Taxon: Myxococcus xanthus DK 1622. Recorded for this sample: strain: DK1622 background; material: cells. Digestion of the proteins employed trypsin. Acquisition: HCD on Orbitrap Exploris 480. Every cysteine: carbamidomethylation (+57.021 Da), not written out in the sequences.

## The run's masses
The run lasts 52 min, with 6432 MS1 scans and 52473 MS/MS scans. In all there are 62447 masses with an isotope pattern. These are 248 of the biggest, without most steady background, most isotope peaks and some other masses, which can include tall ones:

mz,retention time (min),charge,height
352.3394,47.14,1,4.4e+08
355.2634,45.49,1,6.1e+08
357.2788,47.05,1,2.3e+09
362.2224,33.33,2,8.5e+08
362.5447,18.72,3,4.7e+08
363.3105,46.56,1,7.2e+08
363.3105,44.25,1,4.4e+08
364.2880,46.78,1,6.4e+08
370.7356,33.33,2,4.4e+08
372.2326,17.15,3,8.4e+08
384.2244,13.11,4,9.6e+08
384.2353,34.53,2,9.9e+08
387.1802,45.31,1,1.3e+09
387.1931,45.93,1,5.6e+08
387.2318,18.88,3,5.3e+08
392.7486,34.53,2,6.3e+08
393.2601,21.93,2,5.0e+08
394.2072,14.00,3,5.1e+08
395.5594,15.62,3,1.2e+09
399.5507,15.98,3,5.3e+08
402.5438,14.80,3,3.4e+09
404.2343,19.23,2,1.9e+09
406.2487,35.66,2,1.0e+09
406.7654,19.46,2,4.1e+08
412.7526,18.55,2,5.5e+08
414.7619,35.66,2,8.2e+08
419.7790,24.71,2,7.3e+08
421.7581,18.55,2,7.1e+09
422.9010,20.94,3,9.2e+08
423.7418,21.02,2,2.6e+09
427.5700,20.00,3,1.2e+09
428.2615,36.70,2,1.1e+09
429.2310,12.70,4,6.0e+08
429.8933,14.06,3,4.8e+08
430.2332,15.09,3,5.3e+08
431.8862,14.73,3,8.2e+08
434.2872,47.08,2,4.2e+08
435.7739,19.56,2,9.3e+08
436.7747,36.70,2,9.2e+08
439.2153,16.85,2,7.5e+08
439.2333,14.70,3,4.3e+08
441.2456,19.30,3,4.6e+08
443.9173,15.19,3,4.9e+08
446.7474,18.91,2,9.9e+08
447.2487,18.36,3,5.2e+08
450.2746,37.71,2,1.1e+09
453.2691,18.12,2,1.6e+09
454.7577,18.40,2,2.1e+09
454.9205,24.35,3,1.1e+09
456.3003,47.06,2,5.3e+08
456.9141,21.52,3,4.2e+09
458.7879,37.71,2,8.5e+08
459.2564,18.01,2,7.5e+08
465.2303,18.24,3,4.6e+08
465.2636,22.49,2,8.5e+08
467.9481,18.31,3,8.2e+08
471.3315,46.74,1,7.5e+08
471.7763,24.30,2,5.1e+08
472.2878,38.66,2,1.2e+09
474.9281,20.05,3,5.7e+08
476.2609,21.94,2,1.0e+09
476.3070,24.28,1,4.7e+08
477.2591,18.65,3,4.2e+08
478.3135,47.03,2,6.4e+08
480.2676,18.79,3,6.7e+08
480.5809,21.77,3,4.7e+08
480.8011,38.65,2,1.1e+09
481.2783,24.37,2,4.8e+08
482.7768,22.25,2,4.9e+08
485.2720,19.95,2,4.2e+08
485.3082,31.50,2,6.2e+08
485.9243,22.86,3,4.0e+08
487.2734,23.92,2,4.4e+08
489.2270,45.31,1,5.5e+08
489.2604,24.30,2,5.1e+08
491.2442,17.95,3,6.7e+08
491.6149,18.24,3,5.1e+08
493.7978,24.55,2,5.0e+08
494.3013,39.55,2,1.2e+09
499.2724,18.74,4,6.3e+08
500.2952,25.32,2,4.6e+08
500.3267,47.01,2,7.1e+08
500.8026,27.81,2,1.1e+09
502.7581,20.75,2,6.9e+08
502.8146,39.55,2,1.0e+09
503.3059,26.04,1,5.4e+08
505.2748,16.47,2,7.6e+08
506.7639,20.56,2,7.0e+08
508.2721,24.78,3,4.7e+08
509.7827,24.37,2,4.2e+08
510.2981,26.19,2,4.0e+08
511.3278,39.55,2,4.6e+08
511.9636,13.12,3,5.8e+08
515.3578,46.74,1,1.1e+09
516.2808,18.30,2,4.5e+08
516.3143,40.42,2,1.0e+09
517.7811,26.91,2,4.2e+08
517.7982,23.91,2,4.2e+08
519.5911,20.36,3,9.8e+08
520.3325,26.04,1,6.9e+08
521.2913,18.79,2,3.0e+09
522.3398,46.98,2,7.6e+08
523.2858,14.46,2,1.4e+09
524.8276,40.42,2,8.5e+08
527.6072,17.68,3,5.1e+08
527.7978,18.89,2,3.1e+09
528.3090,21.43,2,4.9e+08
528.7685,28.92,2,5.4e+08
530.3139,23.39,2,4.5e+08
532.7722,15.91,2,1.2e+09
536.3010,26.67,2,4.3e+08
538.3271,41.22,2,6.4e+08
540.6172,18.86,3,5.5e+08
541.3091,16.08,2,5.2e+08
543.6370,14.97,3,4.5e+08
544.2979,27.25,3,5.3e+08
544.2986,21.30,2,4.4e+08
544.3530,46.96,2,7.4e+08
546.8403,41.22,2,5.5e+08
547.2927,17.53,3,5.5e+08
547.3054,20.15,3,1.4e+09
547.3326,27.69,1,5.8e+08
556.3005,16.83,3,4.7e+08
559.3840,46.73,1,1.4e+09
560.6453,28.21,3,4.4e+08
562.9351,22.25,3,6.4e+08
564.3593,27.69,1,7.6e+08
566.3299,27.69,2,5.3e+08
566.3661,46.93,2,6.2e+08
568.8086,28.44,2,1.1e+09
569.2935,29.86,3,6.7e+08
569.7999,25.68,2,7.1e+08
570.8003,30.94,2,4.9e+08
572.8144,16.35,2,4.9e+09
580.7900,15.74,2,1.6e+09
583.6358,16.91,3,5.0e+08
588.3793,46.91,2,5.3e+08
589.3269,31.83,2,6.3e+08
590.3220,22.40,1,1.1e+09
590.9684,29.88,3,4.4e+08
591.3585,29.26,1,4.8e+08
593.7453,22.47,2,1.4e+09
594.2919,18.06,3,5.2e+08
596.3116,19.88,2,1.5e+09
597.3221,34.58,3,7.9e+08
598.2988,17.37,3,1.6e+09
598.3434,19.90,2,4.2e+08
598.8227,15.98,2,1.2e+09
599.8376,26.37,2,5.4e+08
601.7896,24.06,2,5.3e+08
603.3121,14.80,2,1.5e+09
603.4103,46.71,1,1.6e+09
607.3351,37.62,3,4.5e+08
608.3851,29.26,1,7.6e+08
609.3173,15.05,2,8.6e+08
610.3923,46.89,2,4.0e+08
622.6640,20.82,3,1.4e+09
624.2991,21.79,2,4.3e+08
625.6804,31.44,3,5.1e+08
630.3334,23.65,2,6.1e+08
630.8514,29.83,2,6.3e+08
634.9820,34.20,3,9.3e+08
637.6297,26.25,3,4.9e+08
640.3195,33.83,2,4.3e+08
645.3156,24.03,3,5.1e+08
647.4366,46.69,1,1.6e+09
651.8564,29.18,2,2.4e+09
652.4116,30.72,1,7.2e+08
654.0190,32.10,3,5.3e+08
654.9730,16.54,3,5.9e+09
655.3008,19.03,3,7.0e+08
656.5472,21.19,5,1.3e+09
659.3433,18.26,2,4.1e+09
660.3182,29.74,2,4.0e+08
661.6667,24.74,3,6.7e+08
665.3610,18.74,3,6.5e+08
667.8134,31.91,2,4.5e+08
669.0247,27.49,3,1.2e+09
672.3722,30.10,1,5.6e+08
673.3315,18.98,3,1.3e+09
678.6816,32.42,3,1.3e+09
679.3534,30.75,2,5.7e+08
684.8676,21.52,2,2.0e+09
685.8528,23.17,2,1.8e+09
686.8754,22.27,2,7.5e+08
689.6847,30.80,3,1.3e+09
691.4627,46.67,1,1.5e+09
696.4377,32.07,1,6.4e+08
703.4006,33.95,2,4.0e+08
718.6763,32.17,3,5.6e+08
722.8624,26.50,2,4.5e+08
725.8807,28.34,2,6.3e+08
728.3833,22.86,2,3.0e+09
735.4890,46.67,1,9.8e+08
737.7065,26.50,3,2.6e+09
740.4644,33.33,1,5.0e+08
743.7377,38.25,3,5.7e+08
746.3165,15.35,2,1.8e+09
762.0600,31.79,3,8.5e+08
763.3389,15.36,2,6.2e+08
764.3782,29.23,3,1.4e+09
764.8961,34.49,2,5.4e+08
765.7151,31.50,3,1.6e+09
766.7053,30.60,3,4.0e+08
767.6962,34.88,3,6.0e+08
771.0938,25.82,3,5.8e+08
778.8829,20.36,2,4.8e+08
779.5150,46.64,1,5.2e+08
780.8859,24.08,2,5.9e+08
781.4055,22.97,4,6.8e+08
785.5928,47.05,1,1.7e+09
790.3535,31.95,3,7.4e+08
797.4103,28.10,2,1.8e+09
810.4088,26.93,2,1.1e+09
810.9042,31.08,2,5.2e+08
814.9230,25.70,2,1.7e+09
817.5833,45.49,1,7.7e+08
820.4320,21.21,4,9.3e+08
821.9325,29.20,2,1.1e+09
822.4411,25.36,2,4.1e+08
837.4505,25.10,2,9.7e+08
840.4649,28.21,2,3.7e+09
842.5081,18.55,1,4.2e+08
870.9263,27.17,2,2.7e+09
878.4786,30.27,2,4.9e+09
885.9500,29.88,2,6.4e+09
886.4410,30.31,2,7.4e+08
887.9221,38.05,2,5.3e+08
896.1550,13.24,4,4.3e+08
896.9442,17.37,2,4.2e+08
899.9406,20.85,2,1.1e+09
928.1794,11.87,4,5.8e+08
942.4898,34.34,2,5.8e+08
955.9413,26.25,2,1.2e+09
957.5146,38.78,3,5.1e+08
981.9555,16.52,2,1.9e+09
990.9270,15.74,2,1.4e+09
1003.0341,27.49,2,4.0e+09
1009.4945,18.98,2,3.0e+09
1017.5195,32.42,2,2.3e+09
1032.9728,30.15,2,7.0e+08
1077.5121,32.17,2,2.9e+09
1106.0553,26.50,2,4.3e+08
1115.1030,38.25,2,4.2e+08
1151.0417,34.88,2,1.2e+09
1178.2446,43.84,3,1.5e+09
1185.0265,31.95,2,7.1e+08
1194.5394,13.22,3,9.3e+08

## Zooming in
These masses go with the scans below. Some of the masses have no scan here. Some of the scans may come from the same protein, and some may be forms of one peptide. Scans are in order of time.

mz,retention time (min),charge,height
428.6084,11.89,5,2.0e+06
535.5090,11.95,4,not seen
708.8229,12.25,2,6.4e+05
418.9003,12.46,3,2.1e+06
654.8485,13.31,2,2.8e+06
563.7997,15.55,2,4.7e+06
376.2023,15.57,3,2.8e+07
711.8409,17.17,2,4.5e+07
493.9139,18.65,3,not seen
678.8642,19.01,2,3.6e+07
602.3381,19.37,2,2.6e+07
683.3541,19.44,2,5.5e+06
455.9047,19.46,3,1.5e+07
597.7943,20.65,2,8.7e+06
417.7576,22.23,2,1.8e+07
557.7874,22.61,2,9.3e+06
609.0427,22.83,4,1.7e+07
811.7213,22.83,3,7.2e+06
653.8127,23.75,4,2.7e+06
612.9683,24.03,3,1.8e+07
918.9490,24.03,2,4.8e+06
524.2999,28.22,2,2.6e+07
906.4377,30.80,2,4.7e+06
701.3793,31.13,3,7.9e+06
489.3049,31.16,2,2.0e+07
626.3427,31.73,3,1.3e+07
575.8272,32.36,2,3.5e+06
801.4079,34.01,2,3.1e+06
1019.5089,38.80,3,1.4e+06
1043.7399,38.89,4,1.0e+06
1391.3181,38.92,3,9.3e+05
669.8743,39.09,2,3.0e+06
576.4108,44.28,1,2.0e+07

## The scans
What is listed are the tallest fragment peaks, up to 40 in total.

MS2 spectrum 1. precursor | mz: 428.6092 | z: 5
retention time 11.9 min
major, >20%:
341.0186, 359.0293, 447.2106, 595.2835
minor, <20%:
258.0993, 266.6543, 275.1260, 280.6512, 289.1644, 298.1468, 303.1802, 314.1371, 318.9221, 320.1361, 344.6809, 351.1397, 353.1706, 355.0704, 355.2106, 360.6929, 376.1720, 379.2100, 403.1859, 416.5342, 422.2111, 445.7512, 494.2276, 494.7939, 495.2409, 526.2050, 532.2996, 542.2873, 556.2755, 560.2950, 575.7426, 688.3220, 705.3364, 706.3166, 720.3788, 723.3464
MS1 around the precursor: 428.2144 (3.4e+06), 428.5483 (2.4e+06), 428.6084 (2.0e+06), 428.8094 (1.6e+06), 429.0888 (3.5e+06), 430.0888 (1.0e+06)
Interpretation: SCHQAQSHDVVAVDLHAHK
Conf.: 90%
Fragment ions: y3 +AHK = 355.2106, y5++ +LH = 303.1802, y6 +D = 720.3788, y6++ = 360.6929, y8++ +AV = 445.7512, b9++ = 526.2050, b9+++ = 351.1397, b10++ +V = 575.7426

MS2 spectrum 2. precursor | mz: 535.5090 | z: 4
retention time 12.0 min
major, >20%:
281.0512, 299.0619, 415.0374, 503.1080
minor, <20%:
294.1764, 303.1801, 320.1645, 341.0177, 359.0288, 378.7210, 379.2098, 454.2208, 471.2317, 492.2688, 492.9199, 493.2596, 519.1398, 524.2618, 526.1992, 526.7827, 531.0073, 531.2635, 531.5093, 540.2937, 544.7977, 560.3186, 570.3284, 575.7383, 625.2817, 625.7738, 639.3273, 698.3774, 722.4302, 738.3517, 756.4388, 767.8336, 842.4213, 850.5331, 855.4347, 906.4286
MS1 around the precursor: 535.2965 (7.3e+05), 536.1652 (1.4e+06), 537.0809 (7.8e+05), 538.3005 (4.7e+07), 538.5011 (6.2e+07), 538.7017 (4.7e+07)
Same neutral mass as scan 1, at another charge and at about the same time. Recurring here: scan 1's b9++, b10++ and y5++.
Interpretation: SCHQAQSHDVVAVDLHAHK
Conf.: 90%
Fragment ions: y4 = 492.2688, y5++ +L = 303.1801, b9++ = 526.1992, b10++ +V = 575.7383, b11++ +V = 625.2817, b14++ +AVD = 767.8336, precursor-H2O++++ = 531.0073

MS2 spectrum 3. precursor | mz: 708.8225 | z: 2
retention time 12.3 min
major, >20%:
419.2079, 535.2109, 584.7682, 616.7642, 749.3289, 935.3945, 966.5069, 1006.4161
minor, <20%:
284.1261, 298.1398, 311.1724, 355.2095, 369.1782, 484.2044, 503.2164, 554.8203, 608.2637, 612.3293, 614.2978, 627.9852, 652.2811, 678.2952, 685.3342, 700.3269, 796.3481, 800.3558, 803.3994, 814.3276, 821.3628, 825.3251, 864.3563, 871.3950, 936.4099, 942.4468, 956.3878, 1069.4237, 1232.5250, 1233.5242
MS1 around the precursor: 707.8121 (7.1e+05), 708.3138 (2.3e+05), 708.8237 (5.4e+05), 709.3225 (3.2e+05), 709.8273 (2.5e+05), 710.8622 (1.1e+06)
Interpretation: LAPEAADAGSDPM[Oxidation]R
Conf.: 99%
Fragment ions: y3 +PM[Oxidation]R = 419.2079, y6 +GSD = 678.2952, y7 +A = 749.3289, y8 +D = 864.3563, y9 +A = 935.3945, y10 +A = 1006.4161, y12 +PE = 1232.5250, y12++ = 616.7642, y13++ +A = 652.2811, y3-CH4SO = 355.2095, y8-CH4SO = 800.3558, y9-CH4SO = 871.3950, y12-CH4SO++ = 584.7682, int. APE = 298.1398, int. APEA = 369.1782, int. PEAAD = 484.2044, y12 M+1 = 1233.5242

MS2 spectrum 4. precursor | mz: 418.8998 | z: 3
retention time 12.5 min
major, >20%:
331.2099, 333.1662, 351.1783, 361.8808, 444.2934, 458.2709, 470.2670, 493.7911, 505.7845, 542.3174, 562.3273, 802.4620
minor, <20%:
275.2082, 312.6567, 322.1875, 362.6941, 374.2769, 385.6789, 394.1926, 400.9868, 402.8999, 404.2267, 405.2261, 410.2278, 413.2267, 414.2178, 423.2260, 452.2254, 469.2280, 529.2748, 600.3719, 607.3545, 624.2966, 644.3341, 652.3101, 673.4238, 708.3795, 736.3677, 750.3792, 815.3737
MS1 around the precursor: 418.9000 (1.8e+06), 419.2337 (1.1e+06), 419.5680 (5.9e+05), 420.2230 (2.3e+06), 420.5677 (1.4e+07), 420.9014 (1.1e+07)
Interpretation: MLAHEGLEVKK
Conf.: 99%
Fragment ions: y2 +KK = 275.2082, y3 +V = 374.2769, y6 +GLE = 673.4238, y7 +E = 802.4620, y8++ +H = 470.2670, y9++ +A = 505.7845, y10++ +L = 562.3273, precursor-NH3+++ = 413.2267, int. LAH = 322.1875

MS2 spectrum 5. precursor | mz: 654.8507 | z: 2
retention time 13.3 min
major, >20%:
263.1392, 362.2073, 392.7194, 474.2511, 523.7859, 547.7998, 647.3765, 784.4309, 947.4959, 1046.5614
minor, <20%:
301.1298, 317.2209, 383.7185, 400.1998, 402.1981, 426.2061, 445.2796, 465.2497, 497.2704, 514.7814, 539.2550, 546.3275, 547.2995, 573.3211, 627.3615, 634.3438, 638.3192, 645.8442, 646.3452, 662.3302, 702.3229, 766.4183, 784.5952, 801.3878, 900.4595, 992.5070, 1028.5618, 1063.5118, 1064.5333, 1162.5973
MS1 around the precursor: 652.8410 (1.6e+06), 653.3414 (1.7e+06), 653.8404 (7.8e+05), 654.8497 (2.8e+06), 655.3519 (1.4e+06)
Interpretation: YVVYHTTQAVK
Conf.: 99%
Fragment ions: y3 +AVK = 317.2209, y4 +Q = 445.2796, y5 +T = 546.3275, y6 +T = 647.3765, y7 +H = 784.4309, y7++ = 392.7194, y8 +Y = 947.4959, y8++ = 474.2511, y9 +V = 1046.5614, y9++ = 523.7859, y10++ +V = 573.3211, b2 +YV = 263.1392, b3 +V = 362.2073, b5 +YH = 662.3302, b9 = 1063.5118, b10 +V = 1162.5973, y7-H2O = 766.4183, y7-H2O++ = 383.7185, y8-H2O++ = 465.2497, y9-H2O = 1028.5618, y9-H2O++ = 514.7814, precursor-H2O++ = 645.8442, precursor-NH3++ = 646.3452, int. YH = 301.1298, int. VYH = 400.1998, int. TTQA = 402.1981

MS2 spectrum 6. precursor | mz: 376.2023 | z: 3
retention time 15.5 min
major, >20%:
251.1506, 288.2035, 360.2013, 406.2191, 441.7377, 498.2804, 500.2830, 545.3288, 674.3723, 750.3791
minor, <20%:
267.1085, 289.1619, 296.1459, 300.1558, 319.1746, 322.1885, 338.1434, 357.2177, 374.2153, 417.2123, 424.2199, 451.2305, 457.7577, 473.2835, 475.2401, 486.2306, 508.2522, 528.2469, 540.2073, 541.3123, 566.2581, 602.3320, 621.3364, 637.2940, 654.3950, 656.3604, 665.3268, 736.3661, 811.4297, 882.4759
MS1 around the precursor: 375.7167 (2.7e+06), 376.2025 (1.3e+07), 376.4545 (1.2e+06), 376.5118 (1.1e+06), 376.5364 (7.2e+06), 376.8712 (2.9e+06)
Against scan 4, this peptide measures about 128.09 Da lighter. Moved by the same mass, divided by the ion's charge: scan 4's y6 to 545.3288 (y5 here), y7 to 674.3723 (y6 here), y8++ to 406.2191 (y7++ here), y9++ to 441.7377 (y8++ here), y10++ to 498.2804 (y9++ here).
Interpretation: MLAHEGLEVK
Conf.: 99%
Fragment ions: y5 = 545.3288, y6 +E = 674.3723, y7 +H = 811.4297, y7++ = 406.2191, y8 +A = 882.4759, y8++ = 441.7377, y9++ +L = 498.2804, y6-H2O = 656.3604, int. HE = 267.1085, int. EGL = 300.1558, int. LAH = 322.1885, int. AHE = 338.1434, int. LAHE = 451.2305
Likely co-fragmented peptide: ARDVVIVGAAR, charge 3, m/z 376.23; its peaks: y4 = 374.2153, y5 = 473.2835, b5 = 541.3123, b6 = 654.3950

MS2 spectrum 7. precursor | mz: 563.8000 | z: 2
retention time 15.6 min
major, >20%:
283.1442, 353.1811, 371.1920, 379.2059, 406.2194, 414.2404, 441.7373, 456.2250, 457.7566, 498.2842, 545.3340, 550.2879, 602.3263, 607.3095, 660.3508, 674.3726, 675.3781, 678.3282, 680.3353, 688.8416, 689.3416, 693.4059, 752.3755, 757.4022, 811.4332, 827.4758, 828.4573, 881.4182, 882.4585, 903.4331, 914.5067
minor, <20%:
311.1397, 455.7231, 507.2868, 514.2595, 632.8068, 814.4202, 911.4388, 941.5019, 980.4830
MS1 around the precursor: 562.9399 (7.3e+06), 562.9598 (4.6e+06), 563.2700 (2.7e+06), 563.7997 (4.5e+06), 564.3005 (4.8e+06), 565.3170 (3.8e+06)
The same neutral mass as scan 6, at another charge and at about the same time. Shared peaks include that scan's y5, y6, y7, y7++, y8, y8++ and y9++.
Interpretation: MLAHEGLEVK
Conf.: 99%
Fragment ions: y5 = 545.3340, y6 +E = 674.3726, y7 +H = 811.4332, y7++ = 406.2194, y8 +A = 882.4585, y8++ = 441.7373, y9++ +L = 498.2842, b7 = 752.3755, b8 +E = 881.4182, b9 +V = 980.4830, b6-H2O++ = 311.1397

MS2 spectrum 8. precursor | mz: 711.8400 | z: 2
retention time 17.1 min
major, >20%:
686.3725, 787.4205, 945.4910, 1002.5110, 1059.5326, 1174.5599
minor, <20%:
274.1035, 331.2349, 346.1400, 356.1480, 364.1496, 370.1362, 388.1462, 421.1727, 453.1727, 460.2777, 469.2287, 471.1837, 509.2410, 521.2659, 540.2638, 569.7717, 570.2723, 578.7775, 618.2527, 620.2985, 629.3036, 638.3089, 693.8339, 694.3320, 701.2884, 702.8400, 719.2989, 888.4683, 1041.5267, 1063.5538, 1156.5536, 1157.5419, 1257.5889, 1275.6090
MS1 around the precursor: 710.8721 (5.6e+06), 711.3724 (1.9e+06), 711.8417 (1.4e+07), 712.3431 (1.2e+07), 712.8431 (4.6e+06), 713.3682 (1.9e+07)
Interpretation: FTDGGGTTPEELAK
Conf.: 99%
Fragment ions: y3 +LAK = 331.2349, y4 +E = 460.2777, y6 +PE = 686.3725, y7 +T = 787.4205, y8 +T = 888.4683, y9 +G = 945.4910, y10 +G = 1002.5110, y11 +G = 1059.5326, y12 +D = 1174.5599, y13 +T = 1275.6090, y13++ = 638.3089, b3 +FTD = 364.1496, b4 +G = 421.1727, y11-H2O = 1041.5267, y11-H2O++ = 521.2659, y12-H2O = 1156.5536, y12-NH3 = 1157.5419, y12-H2O++ = 578.7775, y13-H2O = 1257.5889, y13-H2O++ = 629.3036, b3-H2O = 346.1400, b7-H2O = 618.2527, b8-H2O = 719.2989, precursor-H2O++ = 702.8400, int. TDG = 274.1035, int. PEE = 356.1480, int. PEEL = 469.2287, int. PEELA = 540.2638

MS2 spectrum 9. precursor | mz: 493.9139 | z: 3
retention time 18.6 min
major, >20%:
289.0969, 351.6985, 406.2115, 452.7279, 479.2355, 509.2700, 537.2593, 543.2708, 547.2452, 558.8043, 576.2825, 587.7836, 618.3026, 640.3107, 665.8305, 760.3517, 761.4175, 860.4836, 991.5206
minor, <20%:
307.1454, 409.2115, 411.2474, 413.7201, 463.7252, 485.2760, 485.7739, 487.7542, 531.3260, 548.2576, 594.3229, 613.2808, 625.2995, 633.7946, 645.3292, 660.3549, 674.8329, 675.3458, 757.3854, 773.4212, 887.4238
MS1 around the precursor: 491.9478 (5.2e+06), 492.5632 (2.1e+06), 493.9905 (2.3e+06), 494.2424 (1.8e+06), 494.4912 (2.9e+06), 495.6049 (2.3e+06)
Interpretation: SIGACMVTEVKER
Conf.: 99%
Fragment ions: y4 = 531.3260, y6 +TE = 761.4175, y7 +V = 860.4836, y8 +M = 991.5206, y9++ +C = 576.2825, y11++ +GA = 640.3107, y8-NH3++ = 487.7542, int. GAC = 289.0969

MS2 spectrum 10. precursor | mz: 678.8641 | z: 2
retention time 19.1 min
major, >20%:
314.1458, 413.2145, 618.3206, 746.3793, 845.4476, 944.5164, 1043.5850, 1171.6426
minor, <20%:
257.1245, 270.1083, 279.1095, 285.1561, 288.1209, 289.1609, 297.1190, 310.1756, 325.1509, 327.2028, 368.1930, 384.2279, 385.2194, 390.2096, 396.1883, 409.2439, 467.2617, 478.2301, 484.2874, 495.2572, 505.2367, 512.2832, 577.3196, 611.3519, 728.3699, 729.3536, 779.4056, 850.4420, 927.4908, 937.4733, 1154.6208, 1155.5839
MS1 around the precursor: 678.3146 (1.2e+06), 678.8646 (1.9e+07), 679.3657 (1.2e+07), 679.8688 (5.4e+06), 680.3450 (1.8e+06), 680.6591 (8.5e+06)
Interpretation: GQQVVVQLDTNR
Conf.: 99%
Fragment ions: y2 +NR = 289.1609, y3 +T = 390.2096, y4 +D = 505.2367, y5 +L = 618.3206, y6 +Q = 746.3793, y7 +V = 845.4476, y8 +V = 944.5164, y9 +V = 1043.5850, y10 +Q = 1171.6426, b3 +GQQ = 314.1458, b4 +V = 413.2145, b5 +V = 512.2832, b6 +V = 611.3519, y6-H2O = 728.3699, y6-NH3 = 729.3536, y8-NH3 = 927.4908, y10-NH3 = 1154.6208, y10-H2O++ = 577.3196, b3-NH3 = 297.1190, b4-NH3 = 396.1883, b5-NH3 = 495.2572, a4 = 385.2194, a5 = 484.2874, int. QQ = 257.1245, int. QVV = 327.2028

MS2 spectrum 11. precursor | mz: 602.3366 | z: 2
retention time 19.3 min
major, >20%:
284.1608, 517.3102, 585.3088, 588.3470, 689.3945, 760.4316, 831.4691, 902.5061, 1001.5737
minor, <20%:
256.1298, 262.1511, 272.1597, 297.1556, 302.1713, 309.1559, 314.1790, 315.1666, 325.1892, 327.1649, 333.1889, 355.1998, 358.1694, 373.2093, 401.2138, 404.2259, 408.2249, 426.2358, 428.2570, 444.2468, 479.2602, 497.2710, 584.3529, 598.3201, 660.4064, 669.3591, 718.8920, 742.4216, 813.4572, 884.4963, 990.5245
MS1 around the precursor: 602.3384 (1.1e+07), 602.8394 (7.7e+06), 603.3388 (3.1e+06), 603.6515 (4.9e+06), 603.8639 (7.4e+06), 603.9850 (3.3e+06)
Interpretation: TTVAAATALAASR
Conf.: 99%
Fragment ions: y2 +SR = 262.1511, y3 +A = 333.1889, y4 +A = 404.2259, y5 +L = 517.3102, y6 +A = 588.3470, y7 +T = 689.3945, y8 +A = 760.4316, y9 +A = 831.4691, y10 +A = 902.5061, y11 +V = 1001.5737, b3 +TTV = 302.1713, b4 +A = 373.2093, b5 +A = 444.2468, y8-H2O = 742.4216, y9-H2O = 813.4572, y10-H2O = 884.4963, b3-H2O = 284.1608, b4-H2O = 355.1998, b5-H2O = 426.2358, b6-H2O = 497.2710, b7-H2O = 598.3201, b8-H2O = 669.3591, int. TVA = 272.1597, int. AAAT = 315.1666

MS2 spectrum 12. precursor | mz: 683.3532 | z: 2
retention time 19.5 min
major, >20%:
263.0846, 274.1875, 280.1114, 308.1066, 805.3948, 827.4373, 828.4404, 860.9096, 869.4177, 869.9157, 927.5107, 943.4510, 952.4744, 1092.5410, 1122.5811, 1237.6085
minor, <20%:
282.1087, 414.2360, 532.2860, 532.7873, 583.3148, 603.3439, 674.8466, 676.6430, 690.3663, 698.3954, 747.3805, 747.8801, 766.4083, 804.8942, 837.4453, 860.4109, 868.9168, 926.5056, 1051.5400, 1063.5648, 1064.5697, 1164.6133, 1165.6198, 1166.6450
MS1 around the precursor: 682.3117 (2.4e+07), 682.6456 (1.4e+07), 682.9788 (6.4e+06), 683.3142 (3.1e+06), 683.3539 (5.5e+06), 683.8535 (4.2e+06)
Interpretation: KDAVDAYSLEVR
Conf.: 99%
Fragment ions: y2 +VR = 274.1875, y5 +SLE = 603.3439, y6 +Y = 766.4083, y7 +A = 837.4453, y8 +D = 952.4744, y9 +V = 1051.5400, y10 +A = 1122.5811, y11 +D = 1237.6085, b4 = 414.2360, precursor-NH3++ = 674.8466
Likely co-fragmented peptide: CFEDDNVTHVEGGVNPVR, charge 3, m/z 681.98; its peaks: b2 = 308.1066, y7 = 698.3954, y8 = 827.4373, y9 = 926.5056, y10 = 1063.5648, y11 = 1164.6133

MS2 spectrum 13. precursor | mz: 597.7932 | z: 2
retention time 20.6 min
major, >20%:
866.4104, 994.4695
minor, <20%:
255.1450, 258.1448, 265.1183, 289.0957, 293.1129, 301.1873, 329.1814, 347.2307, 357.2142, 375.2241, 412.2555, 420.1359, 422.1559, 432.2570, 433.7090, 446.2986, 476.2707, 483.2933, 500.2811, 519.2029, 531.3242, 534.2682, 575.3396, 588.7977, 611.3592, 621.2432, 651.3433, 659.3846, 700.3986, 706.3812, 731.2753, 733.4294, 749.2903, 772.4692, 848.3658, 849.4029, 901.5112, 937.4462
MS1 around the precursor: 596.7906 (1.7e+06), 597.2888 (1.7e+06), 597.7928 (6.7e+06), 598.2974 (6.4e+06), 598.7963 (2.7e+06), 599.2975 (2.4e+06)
Against scan 9, this peptide measures about 285.15 Da lighter. Shifted by that mass, divided by the ion's charge: that scan's y6 to 476.2707 (y4 here), y7 to 575.3396 (y5 here), y8 to 706.3812 (y6 here), y9++ to 433.7090 (y7++ here).
Interpretation: SIGACMVTEVK
Conf.: 90%
Fragment ions: y3 +EVK = 375.2241, y4 +T = 476.2707, y5 +V = 575.3396, y6 +M = 706.3812, y7 +C = 866.4104, y7++ = 433.7090, y8 +A = 937.4462, y9 +G = 994.4695, b3 +SIG = 258.1448, b4 +A = 329.1814, y3-H2O = 357.2142, a4 = 301.1873, int. GAC = 289.0957, int. GACM = 420.1359

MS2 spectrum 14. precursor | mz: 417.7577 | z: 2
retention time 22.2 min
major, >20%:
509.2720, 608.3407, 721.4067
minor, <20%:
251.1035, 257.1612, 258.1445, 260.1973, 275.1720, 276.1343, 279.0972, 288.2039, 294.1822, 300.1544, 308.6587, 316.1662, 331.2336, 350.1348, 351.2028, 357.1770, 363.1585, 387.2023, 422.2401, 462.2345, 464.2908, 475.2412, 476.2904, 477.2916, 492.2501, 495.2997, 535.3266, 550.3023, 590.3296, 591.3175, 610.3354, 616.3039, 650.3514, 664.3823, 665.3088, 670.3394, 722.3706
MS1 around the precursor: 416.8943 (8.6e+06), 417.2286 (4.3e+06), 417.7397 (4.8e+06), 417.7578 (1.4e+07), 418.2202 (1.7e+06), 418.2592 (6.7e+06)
Interpretation: LIVSFQK
Conf.: 95%
Fragment ions: y2 +QK = 275.1720, y3 +F = 422.2401, y4 +S = 509.2720, y5 +V = 608.3407, y2-H2O = 257.1612, y2-NH3 = 258.1445, y4-NH3 = 492.2501, y5-H2O = 590.3296, y5-NH3 = 591.3175, int. FQ = 276.1343, int. VSFQ = 462.2345
Likely co-fragmented peptide: LADALGFK, charge 2, m/z 417.74; its peaks: y2 = 294.1822, b3 = 300.1544, y3 = 351.2028, y5 = 535.3266, y6 = 650.3514

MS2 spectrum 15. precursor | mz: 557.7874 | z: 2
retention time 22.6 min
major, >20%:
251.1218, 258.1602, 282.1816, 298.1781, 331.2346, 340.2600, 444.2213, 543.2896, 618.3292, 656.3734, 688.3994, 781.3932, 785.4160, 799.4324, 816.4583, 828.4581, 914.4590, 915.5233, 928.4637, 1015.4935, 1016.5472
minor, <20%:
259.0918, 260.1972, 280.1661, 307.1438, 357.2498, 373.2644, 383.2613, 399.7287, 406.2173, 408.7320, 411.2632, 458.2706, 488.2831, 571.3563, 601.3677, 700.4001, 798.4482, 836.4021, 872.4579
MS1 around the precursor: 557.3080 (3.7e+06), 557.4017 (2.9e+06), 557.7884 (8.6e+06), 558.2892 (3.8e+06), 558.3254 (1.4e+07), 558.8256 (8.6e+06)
Interpretation: VSFYTCPIK
Conf.: 85%
Other possibilities: anything else (15%)
Fragment ions: y2 +IK = 260.1972, y3 +P = 357.2498, y5 +TC = 618.3292, y6 +Y = 781.3932, y7 +F = 928.4637, y8 +S = 1015.4935
Likely co-fragmented peptide: VTVQSLDVVR, charge 2, m/z 558.32; its peaks: y4 = 488.2831, y5 = 601.3677, y6 = 688.3994, y7 = 816.4583, y8 = 915.5233

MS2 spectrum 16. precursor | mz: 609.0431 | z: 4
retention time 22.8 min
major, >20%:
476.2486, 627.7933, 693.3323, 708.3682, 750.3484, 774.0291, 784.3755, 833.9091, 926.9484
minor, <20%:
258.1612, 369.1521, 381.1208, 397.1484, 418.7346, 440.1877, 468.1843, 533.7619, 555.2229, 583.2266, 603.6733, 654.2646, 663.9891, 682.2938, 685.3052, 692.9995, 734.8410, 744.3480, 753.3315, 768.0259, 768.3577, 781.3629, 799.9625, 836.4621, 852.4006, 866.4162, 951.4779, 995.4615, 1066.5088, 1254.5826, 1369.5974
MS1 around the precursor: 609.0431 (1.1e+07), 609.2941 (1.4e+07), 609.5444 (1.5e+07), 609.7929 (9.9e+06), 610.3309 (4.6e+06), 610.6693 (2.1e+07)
Interpretation: IAGDSHWVVVDGMDDKGNYQVK
Conf.: 99%
Fragment ions: y6 = 708.3682, y7 +K = 836.4621, y7++ = 418.7346, y8++ +D = 476.2486, y9 +D = 1066.5088, y9++ = 533.7619, y11 +GM = 1254.5826, y11++ = 627.7933, y12 +D = 1369.5974, y12++ = 685.3052, y13++ +V = 734.8410, y14++ +V = 784.3755, y15++ +V = 833.9091, y16++ +W = 926.9484, y17+++ +H = 663.9891, y18+++ +S = 692.9995, y20+++ +GD = 750.3484, y21+++ +A = 774.0291, b8 = 866.4162, int. GDSH = 397.1484, y18+++ M+1 = 693.3323

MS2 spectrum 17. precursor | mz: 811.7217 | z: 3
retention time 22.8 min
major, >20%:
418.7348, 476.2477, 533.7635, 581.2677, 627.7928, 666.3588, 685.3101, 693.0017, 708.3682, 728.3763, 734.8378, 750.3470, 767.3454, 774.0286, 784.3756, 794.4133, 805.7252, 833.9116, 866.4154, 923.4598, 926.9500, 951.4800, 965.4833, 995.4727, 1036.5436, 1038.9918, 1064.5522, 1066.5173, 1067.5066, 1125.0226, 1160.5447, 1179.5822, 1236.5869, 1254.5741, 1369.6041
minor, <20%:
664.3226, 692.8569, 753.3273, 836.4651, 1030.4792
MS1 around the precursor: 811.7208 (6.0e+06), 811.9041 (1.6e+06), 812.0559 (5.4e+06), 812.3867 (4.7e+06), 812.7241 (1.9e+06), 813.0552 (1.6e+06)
Same neutral mass as scan 16, at another charge and at about the same time. Shared peaks include scan 16's y12, y12++, y13++, y14++, y15++, y16++, y20+++ and y21+++.
Interpretation: IAGDSHWVVVDGMDDKGNYQVK
Conf.: 99%
Fragment ions: y6 = 708.3682, y7 +K = 836.4651, y7++ = 418.7348, y8 +D = 951.4800, y8++ = 476.2477, y9 +D = 1066.5173, y9++ = 533.7635, y11 +GM = 1254.5741, y11++ = 627.7928, y12 +D = 1369.6041, y12++ = 685.3101, y13++ +V = 734.8378, y14++ +V = 784.3756, y15++ +V = 833.9116, y16++ +W = 926.9500, y17++ +H = 995.4727, y18++ +S = 1038.9918, y20++ +GD = 1125.0226, y20+++ = 750.3470, y21++ +A = 1160.5447, y21+++ = 774.0286, b6 = 581.2677, b7 +W = 767.3454, b8 +V = 866.4154, b9 +V = 965.4833, b10 +V = 1064.5522, b11 +D = 1179.5822, b12 +G = 1236.5869, precursor-H2O+++ = 805.7252

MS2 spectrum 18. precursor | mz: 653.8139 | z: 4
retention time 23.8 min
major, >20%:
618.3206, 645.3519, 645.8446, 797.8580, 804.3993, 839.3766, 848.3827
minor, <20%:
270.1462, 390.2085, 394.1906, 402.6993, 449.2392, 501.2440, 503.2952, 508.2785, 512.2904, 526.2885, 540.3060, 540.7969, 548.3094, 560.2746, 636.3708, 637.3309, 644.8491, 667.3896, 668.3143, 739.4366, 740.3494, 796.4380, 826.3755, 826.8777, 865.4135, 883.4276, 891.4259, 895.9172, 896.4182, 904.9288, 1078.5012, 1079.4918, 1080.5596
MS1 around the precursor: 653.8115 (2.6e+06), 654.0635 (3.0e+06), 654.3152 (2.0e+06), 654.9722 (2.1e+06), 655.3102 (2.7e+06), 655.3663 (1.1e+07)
Interpretation: GRESAPGEVHSVESGDTLWDLSQR
Conf.: 90%
Fragment ions: y3 +SQR = 390.2085, y4 +L = 503.2952, y5 +D = 618.3206, y6 +W = 804.3993, y6++ = 402.6993, y15++ = 865.4135, b5 = 501.2440, b9 = 883.4276, b13++ = 668.3143, b15++ +SG = 740.3494, b16++ +D = 797.8580, b17++ +T = 848.3827, b18++ +L = 904.9288, y6-NH3++ = 394.1906, b17-H2O++ = 839.3766, b18-H2O++ = 895.9172, b18-NH3++ = 896.4182

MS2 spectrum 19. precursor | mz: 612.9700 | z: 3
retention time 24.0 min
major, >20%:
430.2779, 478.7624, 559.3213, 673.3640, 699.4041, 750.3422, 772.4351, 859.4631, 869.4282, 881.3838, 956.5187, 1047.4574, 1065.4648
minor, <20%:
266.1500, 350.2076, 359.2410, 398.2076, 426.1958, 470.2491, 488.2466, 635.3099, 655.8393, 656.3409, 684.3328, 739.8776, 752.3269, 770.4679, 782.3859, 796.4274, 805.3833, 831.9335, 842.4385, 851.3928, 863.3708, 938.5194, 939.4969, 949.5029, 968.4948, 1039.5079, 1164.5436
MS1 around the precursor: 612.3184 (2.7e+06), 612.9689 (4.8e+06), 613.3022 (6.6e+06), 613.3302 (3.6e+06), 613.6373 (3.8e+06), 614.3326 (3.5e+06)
Interpretation: KGTSNFDMPSVNEALAR
Conf.: 99%
Fragment ions: y3 +LAR = 359.2410, y4 +A = 430.2779, y5 +E = 559.3213, y6 +N = 673.3640, y7 +V = 772.4351, y8 +S = 859.4631, y9 +P = 956.5187, y9++ = 478.7624, b5 = 488.2466, b6 +F = 635.3099, b7 +D = 750.3422, b8 +M = 881.3838, b10 +PS = 1065.4648, b11 +V = 1164.5436, y6-NH3 = 656.3409, y8-NH3 = 842.4385, y9-NH3 = 939.4969, y9-NH3++ = 470.2491, b8-H2O = 863.3708, b10-H2O = 1047.4574

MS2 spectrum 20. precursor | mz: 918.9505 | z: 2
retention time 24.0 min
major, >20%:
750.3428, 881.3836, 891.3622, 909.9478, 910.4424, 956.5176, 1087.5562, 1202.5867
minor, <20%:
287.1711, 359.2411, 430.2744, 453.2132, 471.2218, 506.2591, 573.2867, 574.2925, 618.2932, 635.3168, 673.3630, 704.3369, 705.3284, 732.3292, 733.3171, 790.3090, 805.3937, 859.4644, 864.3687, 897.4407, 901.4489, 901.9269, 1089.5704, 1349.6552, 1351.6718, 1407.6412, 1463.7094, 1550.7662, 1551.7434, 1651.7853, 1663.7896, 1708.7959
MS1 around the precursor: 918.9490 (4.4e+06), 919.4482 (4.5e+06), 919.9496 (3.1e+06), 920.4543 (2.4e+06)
Same neutral mass as scan 19, at another charge and at about the same time. The peaks in common include that scan's b6, b7, b8, y3, y4, y6, y8 and y9.
Interpretation: KGTSNFDMPSVNEALAR
Conf.: 99%
Fragment ions: y3 +LAR = 359.2411, y4 +A = 430.2744, y6 +NE = 673.3630, y8 +SV = 859.4644, y9 +P = 956.5176, y10 +M = 1087.5562, y11 +D = 1202.5867, y12 +F = 1349.6552, y13 +N = 1463.7094, y15 +TS = 1651.7853, y16 +G = 1708.7959, b3 +KGT = 287.1711, b6 +SNF = 635.3168, b7 +D = 750.3428, b8 +M = 881.3836, b5-NH3 = 471.2218, b6-NH3 = 618.2932, b7-H2O = 732.3292, b7-NH3 = 733.3171, precursor-H2O++ = 909.9478, precursor-NH3++ = 910.4424

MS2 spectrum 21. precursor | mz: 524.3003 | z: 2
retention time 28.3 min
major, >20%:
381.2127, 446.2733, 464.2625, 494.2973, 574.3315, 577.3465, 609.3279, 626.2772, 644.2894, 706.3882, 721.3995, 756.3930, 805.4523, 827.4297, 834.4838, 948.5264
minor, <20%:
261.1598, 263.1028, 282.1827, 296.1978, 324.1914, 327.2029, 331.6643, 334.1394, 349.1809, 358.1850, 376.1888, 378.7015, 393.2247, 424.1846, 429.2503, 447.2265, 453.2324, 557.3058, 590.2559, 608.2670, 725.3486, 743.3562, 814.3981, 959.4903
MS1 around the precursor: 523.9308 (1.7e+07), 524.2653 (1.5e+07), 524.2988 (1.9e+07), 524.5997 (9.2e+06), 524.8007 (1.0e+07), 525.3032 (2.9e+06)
Interpretation: VNLFQSIAR
Conf.: 98%
Fragment ions: y4 = 446.2733, y5 +Q = 574.3315, y6 +F = 721.3995, y7 +L = 834.4838, y8 +N = 948.5264, b3 +VNL = 327.2029, y4-NH3 = 429.2503, y5-NH3 = 557.3058
Likely co-fragmented peptide: EDKPSSVAFDLFSK, charge 3, m/z 523.93; its peaks: y3 = 381.2127, y4 = 494.2973, y5 = 609.3279, b6 = 644.2894, b7 = 743.3562, y6 = 756.3930, b8 = 814.3981, y7 = 827.4297

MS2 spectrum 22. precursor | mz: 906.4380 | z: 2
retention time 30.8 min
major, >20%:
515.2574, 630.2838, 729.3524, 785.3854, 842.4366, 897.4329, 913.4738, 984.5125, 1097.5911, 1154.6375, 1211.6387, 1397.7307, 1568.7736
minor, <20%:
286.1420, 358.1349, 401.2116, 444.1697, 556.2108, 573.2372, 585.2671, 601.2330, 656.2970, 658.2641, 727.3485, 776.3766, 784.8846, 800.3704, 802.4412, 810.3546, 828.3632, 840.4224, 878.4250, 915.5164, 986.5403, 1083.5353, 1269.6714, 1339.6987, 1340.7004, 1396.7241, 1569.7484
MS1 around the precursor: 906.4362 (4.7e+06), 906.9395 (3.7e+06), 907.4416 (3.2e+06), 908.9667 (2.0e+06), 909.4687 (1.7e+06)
Interpretation: GWN[Deamidated]GGQGGLAALVDGGPER
Conf.: 95%
Fragment ions: y3 +PER = 401.2116, y5 +GG = 515.2574, y6 +D = 630.2838, y7 +V = 729.3524, y8 +L = 842.4366, y9 +A = 913.4738, y10 +A = 984.5125, y11 +L = 1097.5911, y13 +GG = 1211.6387, y14 +Q = 1339.6987, y15 +G = 1396.7241, y17 +N[Deamidated]G = 1568.7736, y17++ = 784.8846, b6 = 601.2330, b7 +G = 658.2641, b9 +GL = 828.3632, b12 +AAL = 1083.5353, y17-NH3++ = 776.3766, b9-H2O = 810.3546, a9 = 800.3704, precursor-H2O++ = 897.4329, int. N[Deamidated]GGQ = 358.1349, y17++ M+1 = 785.3854, y14 M+1 = 1340.7004

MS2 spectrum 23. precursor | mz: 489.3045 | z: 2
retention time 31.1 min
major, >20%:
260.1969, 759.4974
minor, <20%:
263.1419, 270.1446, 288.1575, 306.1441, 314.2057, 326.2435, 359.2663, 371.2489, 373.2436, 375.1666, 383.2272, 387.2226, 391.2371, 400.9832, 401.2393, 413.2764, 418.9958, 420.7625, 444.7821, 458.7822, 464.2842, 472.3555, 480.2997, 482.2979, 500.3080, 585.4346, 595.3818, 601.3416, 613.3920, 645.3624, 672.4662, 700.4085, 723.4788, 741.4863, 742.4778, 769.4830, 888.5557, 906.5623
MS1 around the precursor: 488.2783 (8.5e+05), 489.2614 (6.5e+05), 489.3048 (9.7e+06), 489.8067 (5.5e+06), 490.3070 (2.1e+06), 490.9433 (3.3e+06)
Interpretation: AFSSLLVLK
Conf.: 99%
Fragment ions: y2 +LK = 260.1969, y3 +V = 359.2663, y4 +L = 472.3555, y5 +L = 585.4346, y6 +S = 672.4662, y7 +S = 759.4974, y8 +F = 906.5623, b3 +AFS = 306.1441, y7-H2O = 741.4863, y7-NH3 = 742.4778, y7-H2O++ = 371.2489, y8-H2O = 888.5557, y8-H2O++ = 444.7821, b4-H2O = 375.1666, b6-H2O = 601.3416, b7-H2O = 700.4085, precursor-H2O++ = 480.2997, int. SSL-H2O = 270.1446, int. SSL = 288.1575, int. SLL = 314.2057, int. LLV = 326.2435, int. SSLL = 401.2393, int. SLLV = 413.2764

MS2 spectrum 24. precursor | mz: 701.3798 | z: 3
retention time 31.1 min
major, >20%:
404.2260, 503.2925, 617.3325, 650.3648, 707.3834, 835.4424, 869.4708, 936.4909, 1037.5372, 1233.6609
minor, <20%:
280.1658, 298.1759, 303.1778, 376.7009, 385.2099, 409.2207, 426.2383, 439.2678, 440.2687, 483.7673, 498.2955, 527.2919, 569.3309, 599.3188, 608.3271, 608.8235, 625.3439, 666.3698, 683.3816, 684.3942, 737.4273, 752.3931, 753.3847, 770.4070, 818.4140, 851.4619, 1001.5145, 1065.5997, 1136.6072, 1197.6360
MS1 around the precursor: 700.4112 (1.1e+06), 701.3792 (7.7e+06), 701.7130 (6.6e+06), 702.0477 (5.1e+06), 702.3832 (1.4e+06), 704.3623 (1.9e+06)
Interpretation: IGVDLANSVPVTTQGFVTQR
Conf.: 99%
Fragment ions: y2 +QR = 303.1778, y3 +T = 404.2260, y4 +V = 503.2925, y5 +F = 650.3648, y6 +G = 707.3834, y7 +Q = 835.4424, y8 +T = 936.4909, y9 +T = 1037.5372, y10 +V = 1136.6072, y11 +P = 1233.6609, y11++ = 617.3325, b4 = 385.2099, b5 +L = 498.2955, b6 +A = 569.3309, b7 +N = 683.3816, b8 +S = 770.4070, b9 +V = 869.4708, b11 +PV = 1065.5997, y7-NH3 = 818.4140, y7-H2O++ = 409.2207, y11-H2O++ = 608.3271, y11-NH3++ = 608.8235, b8-H2O = 752.3931, b8-NH3 = 753.3847, b9-H2O = 851.4619, int. PVT-H2O = 280.1658, int. PVT = 298.1759

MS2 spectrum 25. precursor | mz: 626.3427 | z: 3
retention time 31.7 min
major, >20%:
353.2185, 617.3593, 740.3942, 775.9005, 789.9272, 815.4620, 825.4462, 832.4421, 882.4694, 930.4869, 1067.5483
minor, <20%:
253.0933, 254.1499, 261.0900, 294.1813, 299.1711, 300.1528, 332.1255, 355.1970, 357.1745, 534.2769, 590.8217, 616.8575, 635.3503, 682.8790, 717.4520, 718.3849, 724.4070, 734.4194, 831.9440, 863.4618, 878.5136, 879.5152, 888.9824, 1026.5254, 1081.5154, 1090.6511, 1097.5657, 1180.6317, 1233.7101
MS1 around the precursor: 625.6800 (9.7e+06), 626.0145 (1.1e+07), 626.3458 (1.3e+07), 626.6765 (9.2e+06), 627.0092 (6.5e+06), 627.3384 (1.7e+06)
Interpretation: LNAVDALLHDPEVTTLR
Conf.: 99%
Fragment ions: y7 = 815.4620, y8 +D = 930.4869, y9 +H = 1067.5483, y9++ = 534.2769, y10 +L = 1180.6317, y10++ = 590.8217, y12++ +AL = 682.8790, y13++ +D = 740.3942, y14++ +V = 789.9272, y15++ +A = 825.4462, y16++ +N = 882.4694, b3 +LNA = 299.1711, int. DAL = 300.1528, int. AVDA = 357.1745

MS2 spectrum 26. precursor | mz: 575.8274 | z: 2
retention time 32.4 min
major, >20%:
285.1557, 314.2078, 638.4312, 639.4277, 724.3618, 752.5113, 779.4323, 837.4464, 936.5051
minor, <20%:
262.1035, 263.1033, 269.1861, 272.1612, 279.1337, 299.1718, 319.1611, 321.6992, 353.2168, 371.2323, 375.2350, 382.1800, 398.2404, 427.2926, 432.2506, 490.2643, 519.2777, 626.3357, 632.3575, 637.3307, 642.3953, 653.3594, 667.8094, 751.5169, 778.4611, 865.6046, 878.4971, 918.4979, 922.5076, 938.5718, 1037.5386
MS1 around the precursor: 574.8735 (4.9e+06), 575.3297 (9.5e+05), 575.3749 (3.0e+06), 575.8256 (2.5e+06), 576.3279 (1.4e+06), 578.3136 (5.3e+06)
Interpretation: TLVLSFDLSR
Conf.: 99%
Fragment ions: y3 +LSR = 375.2350, y4 +D = 490.2643, y5 +F = 637.3307, y6 +S = 724.3618, y7 +L = 837.4464, b3 +TLV = 314.2078, b4 +L = 427.2926, y8-H2O = 918.4979, int. FD = 263.1033

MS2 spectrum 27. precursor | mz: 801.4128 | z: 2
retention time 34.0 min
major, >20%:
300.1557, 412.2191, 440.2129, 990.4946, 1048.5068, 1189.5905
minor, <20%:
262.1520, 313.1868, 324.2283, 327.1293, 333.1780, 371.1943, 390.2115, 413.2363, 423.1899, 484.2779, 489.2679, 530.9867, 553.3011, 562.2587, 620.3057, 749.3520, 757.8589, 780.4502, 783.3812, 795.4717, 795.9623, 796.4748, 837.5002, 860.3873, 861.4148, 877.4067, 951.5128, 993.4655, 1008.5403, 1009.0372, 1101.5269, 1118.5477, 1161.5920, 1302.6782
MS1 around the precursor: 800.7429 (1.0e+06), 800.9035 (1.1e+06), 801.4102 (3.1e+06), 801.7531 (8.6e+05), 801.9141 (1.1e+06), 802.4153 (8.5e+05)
Interpretation: DALLAQLQEMGVDAK
Conf.: 99%
Fragment ions: y3 +DAK = 333.1780, y5 +GV = 489.2679, y6 +M = 620.3057, y7 +E = 749.3520, y8 +Q = 877.4067, y9 +L = 990.4946, y10 +Q = 1118.5477, y11 +A = 1189.5905, y12 +L = 1302.6782, b3 +DAL = 300.1557, b4 +L = 413.2363, b5 +A = 484.2779, y8-NH3 = 860.3873, y10-NH3 = 1101.5269, int. LAQ = 313.1868, int. LQE = 371.1943

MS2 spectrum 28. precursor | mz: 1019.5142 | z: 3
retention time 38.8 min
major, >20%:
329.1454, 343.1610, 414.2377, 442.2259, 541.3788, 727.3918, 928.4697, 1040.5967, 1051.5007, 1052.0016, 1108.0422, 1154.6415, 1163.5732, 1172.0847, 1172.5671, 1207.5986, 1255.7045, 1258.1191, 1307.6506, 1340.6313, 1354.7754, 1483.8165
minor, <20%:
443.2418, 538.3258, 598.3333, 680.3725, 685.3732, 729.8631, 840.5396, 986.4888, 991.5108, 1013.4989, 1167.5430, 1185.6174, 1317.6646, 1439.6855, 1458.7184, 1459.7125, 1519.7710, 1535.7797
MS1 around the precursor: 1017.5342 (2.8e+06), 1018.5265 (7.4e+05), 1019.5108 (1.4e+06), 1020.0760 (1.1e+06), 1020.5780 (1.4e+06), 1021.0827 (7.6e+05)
Interpretation: VGDGIVTAQIMDTWDGIERGDLVGPVGER isolated at M+1
Conf.: 90%
Fragment ions: y11 = 1154.6415, y14++ +GIE = 727.3918, y17++ +TWD = 928.4697, y19++ +MD = 1051.5007, y20++ +I = 1108.0422, y22++ +AQ = 1207.5986, y23++ +T = 1258.1191, y24++ +V = 1307.6506, b4 = 329.1454, b5 +I = 442.2259, b22++ = 1172.0847, a5 = 414.2377, precursor-NH3+++ = 1013.4989, int. GDGI = 343.1610, y19++ M+1 = 1052.0016

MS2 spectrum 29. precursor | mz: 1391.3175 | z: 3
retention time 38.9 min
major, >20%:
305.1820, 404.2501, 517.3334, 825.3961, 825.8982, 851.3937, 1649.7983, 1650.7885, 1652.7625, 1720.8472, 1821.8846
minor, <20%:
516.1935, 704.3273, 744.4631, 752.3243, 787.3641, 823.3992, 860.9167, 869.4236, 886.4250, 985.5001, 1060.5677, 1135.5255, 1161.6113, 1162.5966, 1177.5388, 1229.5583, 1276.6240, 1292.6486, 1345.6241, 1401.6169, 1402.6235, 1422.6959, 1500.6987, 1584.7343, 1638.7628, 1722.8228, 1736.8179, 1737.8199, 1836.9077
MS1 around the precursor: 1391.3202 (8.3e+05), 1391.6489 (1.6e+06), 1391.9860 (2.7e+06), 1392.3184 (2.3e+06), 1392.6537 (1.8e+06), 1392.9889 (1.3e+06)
Interpretation: FFAAGEEVPTQVTEMVVDEGDVTAPMEMTSNDQVIVTGK
Conf.: 90%
Fragment ions: y3 +TGK = 305.1820, y4 +V = 404.2501, y5 +I = 517.3334, y7 +QV = 744.4631, y10 +SND = 1060.5677, y11 +T = 1161.6113, y12 +M = 1292.6486, y15 +PME = 1649.7983, y15++ = 825.3961, y16++ +A = 860.9167, y17 +T = 1821.8846, b7 = 752.3243, b8 +V = 851.3937, b11 +PTQ = 1177.5388, b12 +V = 1276.6240, b16 = 1736.8179, y31-NH3++ = 1652.7625, a8 = 823.3992, y15++ M+1 = 825.8982, y15 M+1 = 1650.7885, b16 M+1 = 1737.8199

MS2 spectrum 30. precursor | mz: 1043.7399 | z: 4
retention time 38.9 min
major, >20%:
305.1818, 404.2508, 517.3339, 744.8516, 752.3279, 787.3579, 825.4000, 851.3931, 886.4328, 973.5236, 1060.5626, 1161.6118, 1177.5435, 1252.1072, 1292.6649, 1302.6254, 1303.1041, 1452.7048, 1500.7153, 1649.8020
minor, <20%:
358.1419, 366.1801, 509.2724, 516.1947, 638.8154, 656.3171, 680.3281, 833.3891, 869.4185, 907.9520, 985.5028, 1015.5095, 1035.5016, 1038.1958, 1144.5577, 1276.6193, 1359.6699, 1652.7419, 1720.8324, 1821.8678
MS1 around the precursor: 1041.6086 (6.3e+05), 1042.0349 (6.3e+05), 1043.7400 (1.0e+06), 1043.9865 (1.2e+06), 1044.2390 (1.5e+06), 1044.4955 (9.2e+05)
The same neutral mass as scan 29, at another charge and at about the same time. Recurring here: scan 29's y4, y5, y10, y11, y12, y15, y15++ and y17.
Interpretation: FFAAGEEVPTQVTEMVVDEGDVTAPMEMTSNDQVIVTGK
Conf.: 90%
Fragment ions: y3 +TGK = 305.1818, y4 +V = 404.2508, y5 +I = 517.3339, y9 = 973.5236, y10 +S = 1060.5626, y11 +T = 1161.6118, y12 +M = 1292.6649, y15 +PME = 1649.8020, y15++ = 825.4000, y16 +A = 1720.8324, y17 +T = 1821.8678, b3 +FFA = 366.1801, b7 = 752.3279, b8 +V = 851.3931, b11 +PTQ = 1177.5435, b12 +V = 1276.6193, b8-H2O = 833.3891, b13-H2O = 1359.6699, int. PME = 358.1419

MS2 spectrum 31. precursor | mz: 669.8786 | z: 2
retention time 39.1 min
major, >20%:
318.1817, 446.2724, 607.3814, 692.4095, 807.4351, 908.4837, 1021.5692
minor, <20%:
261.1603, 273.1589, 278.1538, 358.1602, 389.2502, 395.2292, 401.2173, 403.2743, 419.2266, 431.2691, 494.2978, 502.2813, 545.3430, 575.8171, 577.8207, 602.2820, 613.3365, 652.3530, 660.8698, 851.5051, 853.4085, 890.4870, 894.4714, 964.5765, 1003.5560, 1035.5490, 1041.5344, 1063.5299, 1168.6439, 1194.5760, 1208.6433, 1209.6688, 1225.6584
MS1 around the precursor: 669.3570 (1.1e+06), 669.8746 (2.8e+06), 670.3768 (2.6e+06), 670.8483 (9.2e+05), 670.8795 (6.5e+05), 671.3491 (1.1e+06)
Interpretation: LGFLTDFVGTLR
Conf.: 90%
Fragment ions: y3 +TLR = 389.2502, y4 +G = 446.2724, y5 +V = 545.3430, y6 +F = 692.4095, y7 +D = 807.4351, y8 +T = 908.4837, y9 +L = 1021.5692, y10 +F = 1168.6439, y11 +G = 1225.6584, y11++ = 613.3365, b3 +LGF = 318.1817, b4 +L = 431.2691, y9-H2O = 1003.5560, y9-H2O++ = 502.2813, y10-H2O++ = 575.8171, y11-NH3 = 1208.6433, precursor-H2O++ = 660.8698, int. FL = 261.1603, int. GFLT = 419.2266

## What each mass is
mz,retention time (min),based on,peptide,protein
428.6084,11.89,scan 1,SCHQAQSHDVVAVDLHAHK,rsmB
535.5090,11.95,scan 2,SCHQAQSHDVVAVDLHAHK,rsmB
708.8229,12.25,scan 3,LAPEAADAGSDPM[Oxidation]R,arsenite-transporting ATPase (Q1D4F4)
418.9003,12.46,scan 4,MLAHEGLEVKK,Peptidase C39 domain-containing protein (Q1DG25)
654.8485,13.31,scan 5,YVVYHTTQAVK,LysM domain protein (Q1D813)
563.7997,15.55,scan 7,MLAHEGLEVK,Peptidase C39 domain-containing protein (Q1DG25)
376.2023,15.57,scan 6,MLAHEGLEVK,Peptidase C39 domain-containing protein (Q1DG25)
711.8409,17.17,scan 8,FTDGGGTTPEELAK,Peptidase C39 domain-containing protein (Q1DG25)
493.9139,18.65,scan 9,SIGACMVTEVKER,LysM domain protein (Q1D813)
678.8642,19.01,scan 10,GQQVVVQLDTNR,Peptidase C39 domain-containing protein (Q1DG25)
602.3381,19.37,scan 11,TTVAAATALAASR,arsenite-transporting ATPase (Q1D4F4)
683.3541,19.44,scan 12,KDAVDAYSLEVR,arsenite-transporting ATPase (Q1D4F4)
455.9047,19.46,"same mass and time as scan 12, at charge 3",KDAVDAYSLEVR,arsenite-transporting ATPase (Q1D4F4)
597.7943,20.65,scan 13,SIGACMVTEVK,LysM domain protein (Q1D813)
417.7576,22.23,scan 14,LIVSFQK,arsenite-transporting ATPase (Q1D4F4)
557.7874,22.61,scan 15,VSFYTCPIK,DEAD/DEAH box helicase (Q1D3N2)
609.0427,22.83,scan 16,IAGDSHWVVVDGMDDKGNYQVK,Peptidase C39 domain-containing protein (Q1DG25)
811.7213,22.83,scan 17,IAGDSHWVVVDGMDDKGNYQVK,Peptidase C39 domain-containing protein (Q1DG25)
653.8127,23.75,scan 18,GRESAPGEVHSVESGDTLWDLSQR,LysM domain protein (Q1D813)
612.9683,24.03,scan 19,KGTSNFDMPSVNEALAR,Peptidase C39 domain-containing protein (Q1DG25)
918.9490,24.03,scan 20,KGTSNFDMPSVNEALAR,Peptidase C39 domain-containing protein (Q1DG25)
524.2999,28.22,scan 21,VNLFQSIAR,Peptidase C39 domain-containing protein (Q1DG25)
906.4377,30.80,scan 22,GWN[Deamidated]GGQGGLAALVDGGPER,arsenite-transporting ATPase (Q1D4F4)
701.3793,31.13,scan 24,IGVDLANSVPVTTQGFVTQR,LysM domain protein (Q1D813)
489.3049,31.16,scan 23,AFSSLLVLK,arsenite-transporting ATPase (Q1D4F4)
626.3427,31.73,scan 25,LNAVDALLHDPEVTTLR,arsenite-transporting ATPase (Q1D4F4)
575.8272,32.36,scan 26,TLVLSFDLSR,arsenite-transporting ATPase (Q1D4F4)
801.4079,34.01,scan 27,DALLAQLQEMGVDAK,rsmB
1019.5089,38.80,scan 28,VGDGIVTAQIMDTWDGIERGDLVGPVGER isolated at M+1,LysM domain protein (Q1D813)
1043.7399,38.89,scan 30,FFAAGEEVPTQVTEMVVDEGDVTAPMEMTSNDQVIVTGK,LysM domain protein (Q1D813)
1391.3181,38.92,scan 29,FFAAGEEVPTQVTEMVVDEGDVTAPMEMTSNDQVIVTGK,LysM domain protein (Q1D813)
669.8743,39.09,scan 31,LGFLTDFVGTLR,LysM domain protein (Q1D813)
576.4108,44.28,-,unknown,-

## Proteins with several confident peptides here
- Scans 1, 2 and 27: 2 peptides of 16S rRNA (cytosine(967)-C(5))-methyltransferase (rsmB, Q1DCG5). These scans cover residues 190-204 and 265-283 of its 438 residues.
- Scans 3, 11, 12, 14, 22, 23, 25 and 26: 8 peptides of arsenite-transporting ATPase (MXAN_4294, Q1D4F4). These scans cover residues 16-28, 33-42, 83-101, 191-207, 242-255, 267-275, 316-327 and 377-383 of its 387 residues.
- Scans 4, 6, 7, 8, 10, 16, 17, 19, 20 and 21: 7 peptides of Peptidase C39 domain-containing protein (MXAN_0115, Q1DG25). These scans cover residues 15-23, 110-162 and 171-192 of its 268 residues.
- Scans 5, 9, 13, 18, 24, 28, 29, 30 and 31: 8 peptides of LysM domain protein (MXAN_3001, Q1D813). These scans cover residues 72-95, 127-185, 225-235, 243-254, 258-286 and 368-380 of its 411 residues.